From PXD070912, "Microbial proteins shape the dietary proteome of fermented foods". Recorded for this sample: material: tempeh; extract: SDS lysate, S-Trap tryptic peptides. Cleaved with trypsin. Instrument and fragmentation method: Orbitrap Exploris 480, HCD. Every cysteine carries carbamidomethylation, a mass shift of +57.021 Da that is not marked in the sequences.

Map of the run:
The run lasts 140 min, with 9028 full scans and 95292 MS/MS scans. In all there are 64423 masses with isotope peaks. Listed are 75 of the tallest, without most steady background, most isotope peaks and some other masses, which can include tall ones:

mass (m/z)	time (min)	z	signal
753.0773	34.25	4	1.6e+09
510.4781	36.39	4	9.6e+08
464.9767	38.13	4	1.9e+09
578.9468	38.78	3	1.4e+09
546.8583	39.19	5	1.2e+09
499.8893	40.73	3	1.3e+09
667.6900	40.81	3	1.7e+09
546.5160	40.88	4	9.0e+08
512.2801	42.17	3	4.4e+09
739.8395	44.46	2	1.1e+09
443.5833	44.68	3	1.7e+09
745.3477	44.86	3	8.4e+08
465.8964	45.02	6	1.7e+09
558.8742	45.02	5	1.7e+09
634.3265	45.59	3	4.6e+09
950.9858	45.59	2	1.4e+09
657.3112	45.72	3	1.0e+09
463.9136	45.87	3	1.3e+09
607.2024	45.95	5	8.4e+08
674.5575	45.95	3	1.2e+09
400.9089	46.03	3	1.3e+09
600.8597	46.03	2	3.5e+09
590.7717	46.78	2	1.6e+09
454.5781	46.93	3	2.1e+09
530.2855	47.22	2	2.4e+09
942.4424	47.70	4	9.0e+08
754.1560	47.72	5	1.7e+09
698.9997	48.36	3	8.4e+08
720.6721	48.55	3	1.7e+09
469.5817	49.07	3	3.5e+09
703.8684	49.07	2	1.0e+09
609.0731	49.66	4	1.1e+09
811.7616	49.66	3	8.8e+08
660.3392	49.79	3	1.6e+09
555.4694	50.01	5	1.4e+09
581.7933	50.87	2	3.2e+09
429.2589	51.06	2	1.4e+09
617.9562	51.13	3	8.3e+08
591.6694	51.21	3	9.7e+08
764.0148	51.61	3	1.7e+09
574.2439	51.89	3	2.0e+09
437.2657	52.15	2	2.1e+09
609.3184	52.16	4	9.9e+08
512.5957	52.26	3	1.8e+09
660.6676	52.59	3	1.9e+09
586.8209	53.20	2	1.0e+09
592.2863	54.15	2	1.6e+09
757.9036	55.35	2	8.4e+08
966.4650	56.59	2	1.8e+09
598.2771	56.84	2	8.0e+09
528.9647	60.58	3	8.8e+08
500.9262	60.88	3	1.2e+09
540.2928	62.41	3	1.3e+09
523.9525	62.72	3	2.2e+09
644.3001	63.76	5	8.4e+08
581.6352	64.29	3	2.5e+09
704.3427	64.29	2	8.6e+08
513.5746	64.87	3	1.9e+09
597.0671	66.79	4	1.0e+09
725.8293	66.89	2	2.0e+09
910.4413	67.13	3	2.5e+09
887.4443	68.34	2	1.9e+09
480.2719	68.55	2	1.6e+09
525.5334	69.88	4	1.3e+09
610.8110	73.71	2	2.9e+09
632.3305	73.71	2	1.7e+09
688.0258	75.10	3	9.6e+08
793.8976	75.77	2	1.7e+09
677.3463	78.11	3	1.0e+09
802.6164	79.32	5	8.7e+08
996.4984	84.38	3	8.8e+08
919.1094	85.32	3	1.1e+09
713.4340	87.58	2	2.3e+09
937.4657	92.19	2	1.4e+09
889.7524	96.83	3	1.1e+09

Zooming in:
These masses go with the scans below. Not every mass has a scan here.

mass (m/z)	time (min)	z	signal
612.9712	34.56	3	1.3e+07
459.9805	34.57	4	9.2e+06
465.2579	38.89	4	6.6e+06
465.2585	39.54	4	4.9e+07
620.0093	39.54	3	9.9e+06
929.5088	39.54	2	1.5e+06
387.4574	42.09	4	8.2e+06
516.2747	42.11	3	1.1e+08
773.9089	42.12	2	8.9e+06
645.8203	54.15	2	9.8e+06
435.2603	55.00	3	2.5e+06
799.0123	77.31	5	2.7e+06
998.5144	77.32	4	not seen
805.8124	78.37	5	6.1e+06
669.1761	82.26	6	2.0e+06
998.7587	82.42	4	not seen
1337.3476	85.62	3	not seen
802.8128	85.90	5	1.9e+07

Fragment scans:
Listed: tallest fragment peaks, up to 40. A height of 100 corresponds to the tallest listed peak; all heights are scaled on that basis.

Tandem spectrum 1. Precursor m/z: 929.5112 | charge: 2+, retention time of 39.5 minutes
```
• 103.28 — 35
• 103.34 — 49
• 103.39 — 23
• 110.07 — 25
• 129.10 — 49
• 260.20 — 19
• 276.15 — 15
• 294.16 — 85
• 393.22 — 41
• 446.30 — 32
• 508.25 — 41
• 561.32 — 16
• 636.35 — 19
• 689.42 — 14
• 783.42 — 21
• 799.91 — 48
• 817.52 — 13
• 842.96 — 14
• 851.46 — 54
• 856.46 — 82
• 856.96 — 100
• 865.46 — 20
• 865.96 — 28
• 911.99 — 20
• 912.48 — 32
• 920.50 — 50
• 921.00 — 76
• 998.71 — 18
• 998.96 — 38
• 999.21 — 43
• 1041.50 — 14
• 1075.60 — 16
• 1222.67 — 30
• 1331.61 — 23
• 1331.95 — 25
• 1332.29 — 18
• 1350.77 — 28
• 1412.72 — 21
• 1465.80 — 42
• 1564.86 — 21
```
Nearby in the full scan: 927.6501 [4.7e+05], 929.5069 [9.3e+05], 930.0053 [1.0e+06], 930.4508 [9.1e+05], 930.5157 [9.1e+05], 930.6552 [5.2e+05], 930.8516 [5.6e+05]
Explained peaks:
mz,ion
260.20,y2 +LK
446.30,y4 +SV
561.32,y5 +D
689.42,y6 +K
817.52,y7 +K
1075.60,y9 +EE
1222.67,y10 +F
1350.77,y11 +K
1465.80,y12 +D
1564.86,y13 +V
851.46,y14^2 +H
294.16,b3 +GVH
393.22,b4 +V
508.25,b5 +D
636.35,b6 +K
783.42,b7 +F
1041.50,b9 +EE
1412.72,b12 +KKD
799.91,b14^2 +SV
856.46,b15^2 +L
842.96,y14-17^2
276.15,b3-18
129.10,a2
920.50,p-18^2
921.00,p-17^2
110.07,Imm-H
856.96,b15^2 isotope
Best candidate: GVHVDKFEEKKDSVLK
Est. probability: 99%

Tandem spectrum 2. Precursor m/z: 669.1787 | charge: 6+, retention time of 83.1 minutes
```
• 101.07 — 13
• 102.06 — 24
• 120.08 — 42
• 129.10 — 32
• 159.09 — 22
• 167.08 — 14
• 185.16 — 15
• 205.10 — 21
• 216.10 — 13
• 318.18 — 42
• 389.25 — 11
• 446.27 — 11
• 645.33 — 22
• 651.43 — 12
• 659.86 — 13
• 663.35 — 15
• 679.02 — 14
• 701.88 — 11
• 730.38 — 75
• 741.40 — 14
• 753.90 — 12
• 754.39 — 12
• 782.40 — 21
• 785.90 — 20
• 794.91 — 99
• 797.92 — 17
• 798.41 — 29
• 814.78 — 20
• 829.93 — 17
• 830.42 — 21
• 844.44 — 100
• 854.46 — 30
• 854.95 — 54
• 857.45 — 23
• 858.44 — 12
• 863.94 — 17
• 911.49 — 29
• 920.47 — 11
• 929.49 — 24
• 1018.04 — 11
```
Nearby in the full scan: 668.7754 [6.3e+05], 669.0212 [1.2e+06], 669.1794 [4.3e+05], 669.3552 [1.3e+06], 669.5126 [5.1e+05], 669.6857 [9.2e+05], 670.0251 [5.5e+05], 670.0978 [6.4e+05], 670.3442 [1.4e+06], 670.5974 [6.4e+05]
Explained peaks:
mz,ion
446.27,y4
829.93,y15^2
798.41,b15^2
854.95,b16^2 +L
911.49,b17^2 +I
1018.04,b19-17^2
101.07,Imm-Q
102.06,Imm-E
120.08,Imm-F
159.09,Imm-W
Best candidate: LN[+0.9840]ALKPDNRIESEGGLIETWNPNNKPFQCAGVALSR
Est. probability: 35%
Competing matches: LNALKPDN[+0.9840]RIESEGGLIETWNPNNKPFQCAGVALSR (15%)

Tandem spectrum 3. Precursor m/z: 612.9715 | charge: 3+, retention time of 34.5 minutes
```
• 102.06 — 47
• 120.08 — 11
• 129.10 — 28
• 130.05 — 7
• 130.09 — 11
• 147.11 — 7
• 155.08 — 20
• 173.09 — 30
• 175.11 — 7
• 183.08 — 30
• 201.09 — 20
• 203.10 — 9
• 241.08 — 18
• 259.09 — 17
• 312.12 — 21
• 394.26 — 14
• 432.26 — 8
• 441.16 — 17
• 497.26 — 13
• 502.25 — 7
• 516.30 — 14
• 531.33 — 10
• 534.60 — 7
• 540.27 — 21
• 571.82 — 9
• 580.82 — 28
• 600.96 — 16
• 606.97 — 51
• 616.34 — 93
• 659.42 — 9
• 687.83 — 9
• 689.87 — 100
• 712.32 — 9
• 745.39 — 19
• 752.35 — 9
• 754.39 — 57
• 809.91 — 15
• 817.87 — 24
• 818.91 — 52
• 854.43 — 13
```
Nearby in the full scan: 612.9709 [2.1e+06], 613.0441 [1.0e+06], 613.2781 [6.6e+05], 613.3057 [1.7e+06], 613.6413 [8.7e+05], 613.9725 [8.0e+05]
Explained peaks:
mz,ion
432.26,y3 +KER
531.33,y4 +V
659.42,y5 +K
394.26,y6^2 +K
516.30,y8^2 +ED
580.82,y9^2 +E
616.34,y10^2 +A
689.87,y11^2 +F
754.39,y12^2 +E
818.91,y13^2 +E
854.43,y14^2 +A
201.09,b2 +EA
571.82,y9-18^2
745.39,y12-18^2
809.91,y13-18^2
183.08,b2-18
312.12,b3-18
441.16,b4-18
102.06,a1
173.09,a2
606.97,p-18^3
241.08,EE-18 internal
259.09,EE internal
120.08,Imm-F
Best candidate: EAEEFAEEDKKVKER
Est. probability: 99%

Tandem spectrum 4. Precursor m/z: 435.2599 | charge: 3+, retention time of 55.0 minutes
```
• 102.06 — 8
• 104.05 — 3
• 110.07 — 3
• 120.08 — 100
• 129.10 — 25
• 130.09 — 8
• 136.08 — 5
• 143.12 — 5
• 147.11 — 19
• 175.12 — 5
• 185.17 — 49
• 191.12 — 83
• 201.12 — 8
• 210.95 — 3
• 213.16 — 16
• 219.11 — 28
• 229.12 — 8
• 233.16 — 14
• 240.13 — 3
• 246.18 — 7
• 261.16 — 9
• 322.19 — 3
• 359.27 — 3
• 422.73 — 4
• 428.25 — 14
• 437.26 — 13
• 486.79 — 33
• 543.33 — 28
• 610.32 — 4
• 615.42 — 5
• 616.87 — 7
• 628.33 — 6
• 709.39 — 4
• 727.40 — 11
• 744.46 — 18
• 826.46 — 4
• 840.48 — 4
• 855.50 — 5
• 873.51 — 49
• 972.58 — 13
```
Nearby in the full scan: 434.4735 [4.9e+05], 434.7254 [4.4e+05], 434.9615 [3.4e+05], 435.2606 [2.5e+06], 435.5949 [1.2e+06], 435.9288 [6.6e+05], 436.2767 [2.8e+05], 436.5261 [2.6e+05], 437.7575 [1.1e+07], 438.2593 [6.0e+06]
Explained peaks:
mz,ion
147.11,y1 +K
246.18,y2 +V
359.27,y3 +I
615.42,y5 +QK
744.46,y6 +E
873.51,y7 +E
437.26,y7^2
972.58,y8 +V
486.79,y8^2
543.33,y9^2 +L
616.87,y10^2 +F
219.11,b2 +AF
129.10,y1-18
130.09,y1-17
855.50,y7-18
428.25,y7-18^2
191.12,a2
185.17,LV-28 internal
201.12,VE-28 internal
213.16,LV internal
229.12,VE internal
233.16,FL-28 internal
261.16,FL internal
102.06,Imm-E
120.08,Imm-F
Best candidate: AFLVEEQKIVK
Est. probability: 99%

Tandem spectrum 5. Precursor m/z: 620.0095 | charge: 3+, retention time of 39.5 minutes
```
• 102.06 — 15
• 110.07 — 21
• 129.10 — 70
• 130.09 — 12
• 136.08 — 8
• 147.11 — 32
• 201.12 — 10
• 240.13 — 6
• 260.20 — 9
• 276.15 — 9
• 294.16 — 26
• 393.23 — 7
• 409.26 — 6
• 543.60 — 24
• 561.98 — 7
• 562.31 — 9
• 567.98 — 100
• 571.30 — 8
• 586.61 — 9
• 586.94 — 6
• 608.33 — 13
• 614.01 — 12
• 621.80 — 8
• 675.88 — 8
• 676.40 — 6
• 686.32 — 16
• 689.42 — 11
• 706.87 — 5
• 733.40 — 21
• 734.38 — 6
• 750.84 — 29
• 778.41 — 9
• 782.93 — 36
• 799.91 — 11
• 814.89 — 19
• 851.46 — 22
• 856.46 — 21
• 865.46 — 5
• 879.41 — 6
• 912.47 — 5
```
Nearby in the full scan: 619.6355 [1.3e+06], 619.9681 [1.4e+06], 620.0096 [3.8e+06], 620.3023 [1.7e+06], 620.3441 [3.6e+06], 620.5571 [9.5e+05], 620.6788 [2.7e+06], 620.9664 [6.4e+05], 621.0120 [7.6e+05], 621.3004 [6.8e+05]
Same neutral mass as scan 1, in a different charge state and at about the same time. Recurring here: scan 1's b3, b4, b14^2, b15^2, y2, y6 and y14^2.
Explained peaks:
mz,ion
147.11,y1 +K
260.20,y2 +L
689.42,y6
409.26,y7^2 +K
675.88,y11^2
733.40,y12^2 +D
782.93,y13^2 +V
851.46,y14^2 +H
567.98,y14^3
294.16,b3 +GVH
393.23,b4 +V
912.47,b8
706.87,b12^2
799.91,b14^2 +SV
856.46,b15^2 +L
130.09,y1-17
276.15,b3-18
129.10,a2
614.01,p-18^3
102.06,Imm-E
110.07,Imm-H
Best candidate: GVHVDKFEEKKDSVLK
Est. probability: 99%

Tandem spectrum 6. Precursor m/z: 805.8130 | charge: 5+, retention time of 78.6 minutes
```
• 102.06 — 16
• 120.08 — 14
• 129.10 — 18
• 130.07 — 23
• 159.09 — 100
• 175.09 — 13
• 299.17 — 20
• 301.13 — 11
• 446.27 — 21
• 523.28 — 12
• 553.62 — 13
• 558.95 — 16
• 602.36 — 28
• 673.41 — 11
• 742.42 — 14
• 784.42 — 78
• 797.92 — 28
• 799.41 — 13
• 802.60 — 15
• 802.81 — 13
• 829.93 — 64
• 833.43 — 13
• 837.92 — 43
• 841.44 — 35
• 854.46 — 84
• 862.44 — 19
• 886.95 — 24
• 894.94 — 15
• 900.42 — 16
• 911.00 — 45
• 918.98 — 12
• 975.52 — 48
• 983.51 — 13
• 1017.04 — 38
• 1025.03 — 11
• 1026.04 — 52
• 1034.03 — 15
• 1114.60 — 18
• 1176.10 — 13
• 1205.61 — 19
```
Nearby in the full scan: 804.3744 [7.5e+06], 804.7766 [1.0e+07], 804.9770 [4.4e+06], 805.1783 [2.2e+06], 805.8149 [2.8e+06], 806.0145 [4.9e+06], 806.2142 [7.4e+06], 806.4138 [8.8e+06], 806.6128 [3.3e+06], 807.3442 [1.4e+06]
Explained peaks:
mz,ion
446.27,y4
602.36,y6 +GV
833.43,y8 +CA
1205.61,y11 +PFQ
837.92,y15^2
558.95,y15^3
894.94,y16^2 +N
299.17,b3 +LNA
797.92,b15^2
854.46,b16^2 +L
911.00,b17^2 +I
975.52,b18^2 +E
1026.04,b19^2 +T
1176.10,b21^2 +WN
1017.04,b19-18^2
301.13,WN internal
102.06,Imm-E
120.08,Imm-F
159.09,Imm-W
Best candidate: LNALKPDNRIESEGGLIETWNP[+15.9949]NNKPFQCAGVALSR
Est. probability: 30%
Competing matches: LNALKPDNRIESEGGLIETW[+15.9949]NPNNKPFQCAGVALSR (5%)

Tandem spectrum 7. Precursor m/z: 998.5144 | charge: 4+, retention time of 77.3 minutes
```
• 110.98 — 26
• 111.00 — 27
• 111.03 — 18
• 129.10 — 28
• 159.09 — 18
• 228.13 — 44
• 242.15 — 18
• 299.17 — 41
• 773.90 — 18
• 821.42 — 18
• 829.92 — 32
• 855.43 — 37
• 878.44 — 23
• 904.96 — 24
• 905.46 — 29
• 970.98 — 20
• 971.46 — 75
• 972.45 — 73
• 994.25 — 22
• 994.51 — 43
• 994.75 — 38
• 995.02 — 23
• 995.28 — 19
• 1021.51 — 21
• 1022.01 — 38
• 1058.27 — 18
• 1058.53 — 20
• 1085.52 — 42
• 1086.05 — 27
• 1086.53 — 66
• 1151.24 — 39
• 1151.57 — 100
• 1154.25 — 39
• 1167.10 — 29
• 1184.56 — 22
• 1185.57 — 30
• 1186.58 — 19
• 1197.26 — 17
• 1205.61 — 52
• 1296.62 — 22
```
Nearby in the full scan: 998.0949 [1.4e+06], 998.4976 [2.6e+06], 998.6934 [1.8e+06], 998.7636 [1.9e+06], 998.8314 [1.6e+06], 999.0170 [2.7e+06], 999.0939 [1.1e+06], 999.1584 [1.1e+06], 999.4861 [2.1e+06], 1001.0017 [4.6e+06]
Explained peaks:
mz,ion
1205.61,y11
829.92,y15^2
1021.51,y18^2 +T[-18.0106]WN
1151.24,y31^3
228.13,b2 +LN
299.17,b3 +A
1167.10,b21^2
970.98,y17-18^2
994.25,p-17^4
159.09,Imm-W
994.51,p-17^4 isotope
994.75,p-17^4 2nd isotope
1022.01,y18^2 isotope
1151.57,y31^3 isotope
Best candidate: LNALKPDNRIESEGGLIET[-18.0106]WNPNNKPFQCAGVALSR
Est. probability: 10%
Competing matches: LNALKPDNRIES[-18.0106]EGGLIETWNPNNKPFQCAGVALSR (10%); LNALKPD[-18.0106]NRIESEGGLIETWNPNNKPFQCAGVALSR (5%)

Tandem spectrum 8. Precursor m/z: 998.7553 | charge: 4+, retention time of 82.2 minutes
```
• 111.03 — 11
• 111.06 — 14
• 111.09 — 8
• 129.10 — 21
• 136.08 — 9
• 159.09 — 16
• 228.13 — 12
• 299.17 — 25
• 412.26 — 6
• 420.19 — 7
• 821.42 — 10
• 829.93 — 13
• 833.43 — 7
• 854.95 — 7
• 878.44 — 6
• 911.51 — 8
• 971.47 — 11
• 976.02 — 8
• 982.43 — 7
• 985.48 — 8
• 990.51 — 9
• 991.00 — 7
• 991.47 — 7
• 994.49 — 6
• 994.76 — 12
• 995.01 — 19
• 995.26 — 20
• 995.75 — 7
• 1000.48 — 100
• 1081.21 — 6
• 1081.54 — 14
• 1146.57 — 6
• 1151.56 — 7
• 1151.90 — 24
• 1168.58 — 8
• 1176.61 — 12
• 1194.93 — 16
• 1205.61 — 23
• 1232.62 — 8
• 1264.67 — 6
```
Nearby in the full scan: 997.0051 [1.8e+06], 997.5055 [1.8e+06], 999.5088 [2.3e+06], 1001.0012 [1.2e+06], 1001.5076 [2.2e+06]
Explained peaks:
mz,ion
833.43,y8
1205.61,y11 +PFQ
829.93,y15^2
878.44,y16^2 +N[-17.0265]
971.47,y17^2 +W
1151.56,y31^3
228.13,b2 +LN
299.17,b3 +A
412.26,b4 +L
821.42,y15-17^2
994.49,p-17^4
159.09,Imm-W
1151.90,y31^3 isotope
Best candidate: LNALKPDNRIESEGGLIETWN[-17.0265]PNNKPFQCAGVALSR
Est. probability: 15%
Competing matches: LNALKPDNRIESEGGLIETWNPN[-17.0265]NKPFQCAGVALSR (10%); LNALKPDNRIESEGGLIETWNPNN[-17.0265]KPFQCAGVALSR (10%)

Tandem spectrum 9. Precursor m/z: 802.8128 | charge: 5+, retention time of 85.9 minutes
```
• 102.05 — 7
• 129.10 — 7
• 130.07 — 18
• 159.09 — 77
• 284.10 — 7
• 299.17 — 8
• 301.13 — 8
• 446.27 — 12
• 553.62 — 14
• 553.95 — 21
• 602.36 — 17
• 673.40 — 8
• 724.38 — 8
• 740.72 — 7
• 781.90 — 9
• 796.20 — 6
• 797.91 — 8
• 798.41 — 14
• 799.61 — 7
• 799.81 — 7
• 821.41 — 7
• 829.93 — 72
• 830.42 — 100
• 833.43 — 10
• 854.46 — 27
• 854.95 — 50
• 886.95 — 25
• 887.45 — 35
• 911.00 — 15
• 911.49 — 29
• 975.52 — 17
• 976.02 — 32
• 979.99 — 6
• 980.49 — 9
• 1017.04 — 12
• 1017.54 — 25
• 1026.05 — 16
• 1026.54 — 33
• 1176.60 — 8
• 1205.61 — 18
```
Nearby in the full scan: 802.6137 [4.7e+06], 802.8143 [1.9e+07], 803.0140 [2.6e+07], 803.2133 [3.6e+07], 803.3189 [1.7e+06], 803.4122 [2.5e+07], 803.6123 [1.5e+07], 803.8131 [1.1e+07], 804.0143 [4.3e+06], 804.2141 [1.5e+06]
Explained peaks:
mz,ion
446.27,y4
602.36,y6 +GV
673.40,y7 +A
833.43,y8 +C
1205.61,y11 +PFQ
724.38,y13^2 +NK
829.93,y15^2 +PN
553.62,y15^3
886.95,y16^2 +N
979.99,y17^2 +W
299.17,b3 +LNA
798.41,b15^2
854.95,b16^2 +L
911.49,b17^2 +I
976.02,b18^2 +E
1026.54,b19^2 +T
1176.60,b21^2 +WN
821.41,y15-17^2
1017.54,b19-18^2
301.13,WN internal
102.05,Imm-E
159.09,Imm-W
553.95,y15^3 isotope
830.42,y15^2 isotope
887.45,y16^2 isotope
980.49,y17^2 isotope
Best candidate: LNALKPDN[+0.9840]RIESEGGLIETWNPNNKPFQCAGVALSR
Est. probability: 30%
Competing matches: LNALKPDNRIESEGGLIETWN[+0.9840]PNNKPFQCAGVALSR (20%); LNALKPDNRIESEGGLIETWNPNNKPFQCAGVALSR picked at isotope +1 (15%); LNALKPDNRIESEGGLIETWNPN[+0.9840]NKPFQCAGVALSR (5%)

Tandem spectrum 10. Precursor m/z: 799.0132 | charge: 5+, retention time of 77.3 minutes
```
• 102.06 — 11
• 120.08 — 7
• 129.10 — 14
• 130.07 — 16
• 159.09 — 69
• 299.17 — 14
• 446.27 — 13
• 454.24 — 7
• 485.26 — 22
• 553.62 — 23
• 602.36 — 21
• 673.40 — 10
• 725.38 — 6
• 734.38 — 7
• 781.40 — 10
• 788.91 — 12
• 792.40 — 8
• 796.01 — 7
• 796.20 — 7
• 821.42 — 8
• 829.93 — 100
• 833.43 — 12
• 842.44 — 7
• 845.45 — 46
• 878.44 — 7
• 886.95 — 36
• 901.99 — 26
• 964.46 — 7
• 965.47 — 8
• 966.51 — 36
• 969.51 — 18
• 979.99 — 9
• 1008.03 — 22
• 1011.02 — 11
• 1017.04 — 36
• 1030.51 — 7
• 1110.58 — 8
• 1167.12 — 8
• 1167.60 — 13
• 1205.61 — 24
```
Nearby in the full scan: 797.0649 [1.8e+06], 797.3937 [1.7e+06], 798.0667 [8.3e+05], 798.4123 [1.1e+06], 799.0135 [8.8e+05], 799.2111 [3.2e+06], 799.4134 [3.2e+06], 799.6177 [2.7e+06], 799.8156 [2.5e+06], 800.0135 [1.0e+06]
Explained peaks:
mz,ion
446.27,y4
602.36,y6 +GV
673.40,y7 +A
833.43,y8 +C
1205.61,y11 +PFQ
781.40,y14^2 +NNK
829.93,y15^2 +P
553.62,y15^3
886.95,y16^2 +N
979.99,y17^2 +W
1030.51,y18^2 +T
299.17,b3 +LNA
788.91,b15^2
845.45,b16^2 +L
901.99,b17^2 +I
966.51,b18^2 +E
1017.04,b19^2 +T
821.42,y15-17^2
878.44,y16-17^2
1008.03,b19-18^2
454.24,PNNK internal
102.06,Imm-E
120.08,Imm-F
159.09,Imm-W
Best candidate: LNALKPDNRIES[-18.0106]EGGLIETWNPNNKPFQCAGVALSR
Est. probability: 15%
Competing matches: LNALKPD[-18.0106]NRIESEGGLIETWNPNNKPFQCAGVALSR (10%); LNALKPDNRIE[-18.0106]SEGGLIETWNPNNKPFQCAGVALSR (5%); LNALKPDNRIESE[-18.0106]GGLIETWNPNNKPFQCAGVALSR (5%)

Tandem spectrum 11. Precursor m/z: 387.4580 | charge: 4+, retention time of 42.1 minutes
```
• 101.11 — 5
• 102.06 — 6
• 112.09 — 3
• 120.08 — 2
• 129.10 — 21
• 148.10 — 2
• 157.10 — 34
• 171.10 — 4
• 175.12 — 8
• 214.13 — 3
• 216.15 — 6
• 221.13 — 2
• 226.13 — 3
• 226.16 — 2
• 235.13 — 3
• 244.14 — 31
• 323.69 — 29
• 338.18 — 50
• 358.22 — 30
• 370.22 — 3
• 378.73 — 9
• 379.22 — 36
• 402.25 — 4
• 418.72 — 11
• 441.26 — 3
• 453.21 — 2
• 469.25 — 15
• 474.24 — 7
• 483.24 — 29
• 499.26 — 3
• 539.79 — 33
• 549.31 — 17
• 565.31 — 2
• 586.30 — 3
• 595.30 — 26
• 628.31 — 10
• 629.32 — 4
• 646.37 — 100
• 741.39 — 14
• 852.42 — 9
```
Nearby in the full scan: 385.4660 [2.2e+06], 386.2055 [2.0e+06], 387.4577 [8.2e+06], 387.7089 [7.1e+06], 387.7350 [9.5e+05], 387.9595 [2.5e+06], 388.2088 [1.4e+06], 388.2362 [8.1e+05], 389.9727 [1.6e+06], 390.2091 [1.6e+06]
Explained peaks:
mz,ion
175.12,y1 +R
338.18,y2 +Y
453.21,y3 +D
418.72,y6^2 +NLR
483.24,y7^2 +E
539.79,y8^2 +L
244.14,b2 +RS
171.10,b3^2 +P
469.25,b4 +Q
235.13,b4^2
474.24,y7-18^2
595.30,y9-17^2
226.13,b2-18
565.31,b5-17
216.15,a2
441.26,a4
499.26,NLRD internal
102.06,Imm-E
112.09,Imm-R-17
Best candidate: RSPQLENLRDYR
Est. probability: 99%

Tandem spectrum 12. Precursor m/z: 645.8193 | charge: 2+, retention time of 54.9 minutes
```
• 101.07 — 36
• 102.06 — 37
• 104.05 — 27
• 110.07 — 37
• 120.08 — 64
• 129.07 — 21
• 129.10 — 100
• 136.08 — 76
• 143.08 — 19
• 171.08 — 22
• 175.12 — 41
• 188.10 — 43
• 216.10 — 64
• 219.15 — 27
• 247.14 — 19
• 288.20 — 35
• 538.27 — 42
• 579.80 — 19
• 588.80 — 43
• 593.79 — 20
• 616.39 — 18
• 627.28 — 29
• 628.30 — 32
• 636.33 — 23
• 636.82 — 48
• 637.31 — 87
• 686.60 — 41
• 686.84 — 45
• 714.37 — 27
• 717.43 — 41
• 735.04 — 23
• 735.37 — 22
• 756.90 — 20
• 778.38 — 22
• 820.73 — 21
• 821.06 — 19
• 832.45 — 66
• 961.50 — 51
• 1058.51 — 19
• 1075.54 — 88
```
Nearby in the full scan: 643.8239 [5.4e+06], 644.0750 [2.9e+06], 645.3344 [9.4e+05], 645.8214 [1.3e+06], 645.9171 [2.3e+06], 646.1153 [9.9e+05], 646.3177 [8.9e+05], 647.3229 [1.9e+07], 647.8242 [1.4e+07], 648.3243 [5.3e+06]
Explained peaks:
mz,ion
175.12,y1 +R
288.20,y2 +L
717.43,y6
832.45,y7 +D
961.50,y8 +E
1075.54,y9 +N
538.27,y9^2
588.80,y10^2 +T
216.10,b2 +NT
1058.51,y9-17
579.80,y10-18^2
188.10,a2
636.82,p-18^2
637.31,p-17^2
102.06,Imm-E
Best candidate: NTNEDTAEKLR
Est. probability: 99%

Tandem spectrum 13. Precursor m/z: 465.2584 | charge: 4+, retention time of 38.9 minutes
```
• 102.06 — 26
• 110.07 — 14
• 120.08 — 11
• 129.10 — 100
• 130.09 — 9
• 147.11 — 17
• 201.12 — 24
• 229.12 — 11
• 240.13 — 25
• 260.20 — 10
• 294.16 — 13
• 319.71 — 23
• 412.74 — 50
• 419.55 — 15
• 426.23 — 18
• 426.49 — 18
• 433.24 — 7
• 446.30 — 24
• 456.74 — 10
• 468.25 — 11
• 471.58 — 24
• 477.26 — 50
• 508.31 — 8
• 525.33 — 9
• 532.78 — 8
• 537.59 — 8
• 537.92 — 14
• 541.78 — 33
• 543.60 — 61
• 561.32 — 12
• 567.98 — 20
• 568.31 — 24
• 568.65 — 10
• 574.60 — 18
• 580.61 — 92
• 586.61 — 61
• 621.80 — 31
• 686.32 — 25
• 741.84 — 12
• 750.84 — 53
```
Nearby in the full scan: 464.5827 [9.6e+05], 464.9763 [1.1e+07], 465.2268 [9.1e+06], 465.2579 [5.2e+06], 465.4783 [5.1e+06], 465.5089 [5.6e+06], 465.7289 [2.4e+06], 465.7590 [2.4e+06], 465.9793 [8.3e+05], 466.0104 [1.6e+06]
The same neutral mass as scan 5, in a different charge state. Recurring here: scan 5's b3, y1, y2 and y14^3.
Explained peaks:
mz,ion
147.11,y1 +K
260.20,y2 +L
446.30,y4 +SV
561.32,y5 +D
567.98,y14^3
426.23,y14^4
294.16,b3 +GVH
433.24,b11^3
471.58,b12^3 +D
130.09,y1-17
129.10,a2
102.06,Imm-E
110.07,Imm-H
120.08,Imm-F
426.49,y14^4 isotope
568.31,y14^3 isotope
Best candidate: GVHVDKFEEKKDSVLK
Est. probability: 90%

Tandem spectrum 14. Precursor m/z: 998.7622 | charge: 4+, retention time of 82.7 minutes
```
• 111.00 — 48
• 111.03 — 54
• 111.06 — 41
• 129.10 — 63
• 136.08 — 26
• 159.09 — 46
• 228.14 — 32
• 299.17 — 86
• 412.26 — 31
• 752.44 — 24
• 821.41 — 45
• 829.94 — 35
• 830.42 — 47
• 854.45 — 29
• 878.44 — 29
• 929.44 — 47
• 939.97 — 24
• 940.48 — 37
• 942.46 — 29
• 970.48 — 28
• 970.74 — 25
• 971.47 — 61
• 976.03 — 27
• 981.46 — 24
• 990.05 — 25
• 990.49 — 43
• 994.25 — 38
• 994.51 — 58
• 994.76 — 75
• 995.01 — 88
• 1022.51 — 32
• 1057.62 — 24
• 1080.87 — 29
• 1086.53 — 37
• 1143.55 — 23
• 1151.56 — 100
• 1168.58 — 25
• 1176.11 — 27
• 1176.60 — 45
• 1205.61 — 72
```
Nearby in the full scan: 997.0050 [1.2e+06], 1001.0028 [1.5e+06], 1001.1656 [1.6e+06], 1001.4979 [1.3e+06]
Explained peaks:
mz,ion
1205.61,y11
821.41,y15^2
878.44,y16^2 +N
1086.53,y19^2 +ETW
1080.87,y29^3
1151.56,y31^3 +PD
228.14,b2 +LN
299.17,b3 +A
412.26,b4 +L
752.44,b7 +KPD
854.45,b16^2
1176.11,b21^2
994.25,p-18^4
994.51,p-17^4
159.09,Imm-W
994.76,p-17^4 isotope
995.01,p-17^4 2nd isotope
1176.60,b21^2 isotope
Best candidate: LNALKPDNRIESEGGLIETWNPNN[-17.0265]KPFQCAGVALSR
Est. probability: 20%
Competing matches: LNALKPDNRIESEGGLIETWNPN[-17.0265]NKPFQCAGVALSR (20%)

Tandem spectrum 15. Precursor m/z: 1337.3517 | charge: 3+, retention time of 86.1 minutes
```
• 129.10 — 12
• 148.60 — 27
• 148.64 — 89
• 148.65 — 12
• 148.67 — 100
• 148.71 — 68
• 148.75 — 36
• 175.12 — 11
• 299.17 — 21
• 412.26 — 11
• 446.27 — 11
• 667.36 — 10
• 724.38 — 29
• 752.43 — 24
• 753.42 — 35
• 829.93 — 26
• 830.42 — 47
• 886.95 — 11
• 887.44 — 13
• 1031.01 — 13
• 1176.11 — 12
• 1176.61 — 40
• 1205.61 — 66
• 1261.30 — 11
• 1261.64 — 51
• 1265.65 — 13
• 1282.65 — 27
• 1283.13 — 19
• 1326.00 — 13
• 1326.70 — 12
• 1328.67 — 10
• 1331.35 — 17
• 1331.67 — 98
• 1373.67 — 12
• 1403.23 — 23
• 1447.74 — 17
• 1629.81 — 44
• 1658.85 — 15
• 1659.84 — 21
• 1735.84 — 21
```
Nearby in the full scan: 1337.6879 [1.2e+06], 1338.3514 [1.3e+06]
Explained peaks:
mz,ion
175.12,y1 +R
446.27,y4 +ALS
1205.61,y11
667.36,y12^2 +K
1447.74,y13 +N
724.38,y13^2
1659.84,y15 +PN[+0.9840]
830.42,y15^2
887.44,y16^2 +N
1031.01,y18^2 +TW
1265.65,y23^2
1373.67,y25^2 +SE
1629.81,y29^2
1735.84,y31^2 +PD
1261.64,y34^3 +ALK
299.17,b3 +LNA
412.26,b4 +L
752.43,b7 +KPD
1176.11,b21^2
1403.23,b25^2
1331.35,p-18^3
1331.67,p-17^3
Best candidate: LNALKPDNRIESEGGLIETWNPN[+0.9840]NKPFQCAGVALSR
Est. probability: 70%
Competing matches: LNALKPDNRIESEGGLIETWN[+0.9840]PNNKPFQCAGVALSR (20%)

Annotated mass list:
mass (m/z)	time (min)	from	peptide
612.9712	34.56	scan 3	EAEEFAEEDKKVKER
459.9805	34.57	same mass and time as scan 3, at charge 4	EAEEFAEEDKKVKER
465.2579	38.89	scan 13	GVHVDKFEEKKDSVLK
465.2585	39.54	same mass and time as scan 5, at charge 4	GVHVDKFEEKKDSVLK
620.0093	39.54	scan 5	GVHVDKFEEKKDSVLK
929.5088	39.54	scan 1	GVHVDKFEEKKDSVLK
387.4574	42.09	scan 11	RSPQLENLRDYR
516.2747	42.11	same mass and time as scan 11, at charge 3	RSPQLENLRDYR
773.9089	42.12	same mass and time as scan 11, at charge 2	RSPQLENLRDYR
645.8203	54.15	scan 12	NTNEDTAEKLR
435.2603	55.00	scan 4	AFLVEEQKIVK
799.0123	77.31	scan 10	LNALKPDNRIES[-18.0106]EGGLIETWNPNNKPFQCAGVALSR (only a guess)
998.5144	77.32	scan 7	LNALKPDNRIESEGGLIET[-18.0106]WNPNNKPFQCAGVALSR (only a guess)
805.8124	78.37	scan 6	LNALKPDNRIESEGGLIETWNP[+15.9949]NNKPFQCAGVALSR (only a guess)
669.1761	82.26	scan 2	LN[+0.9840]ALKPDNRIESEGGLIETWNPNNKPFQCAGVALSR (only a guess)
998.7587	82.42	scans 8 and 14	LNALKPDNRIESEGGLIETWNPNN[-17.0265]KPFQCAGVALSR (only a guess)
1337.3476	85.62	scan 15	LNALKPDNRIESEGGLIETWNPN[+0.9840]NKPFQCAGVALSR (site uncertain)
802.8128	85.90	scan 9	LNALKPDN[+0.9840]RIESEGGLIETWNPNNKPFQCAGVALSR (only a guess)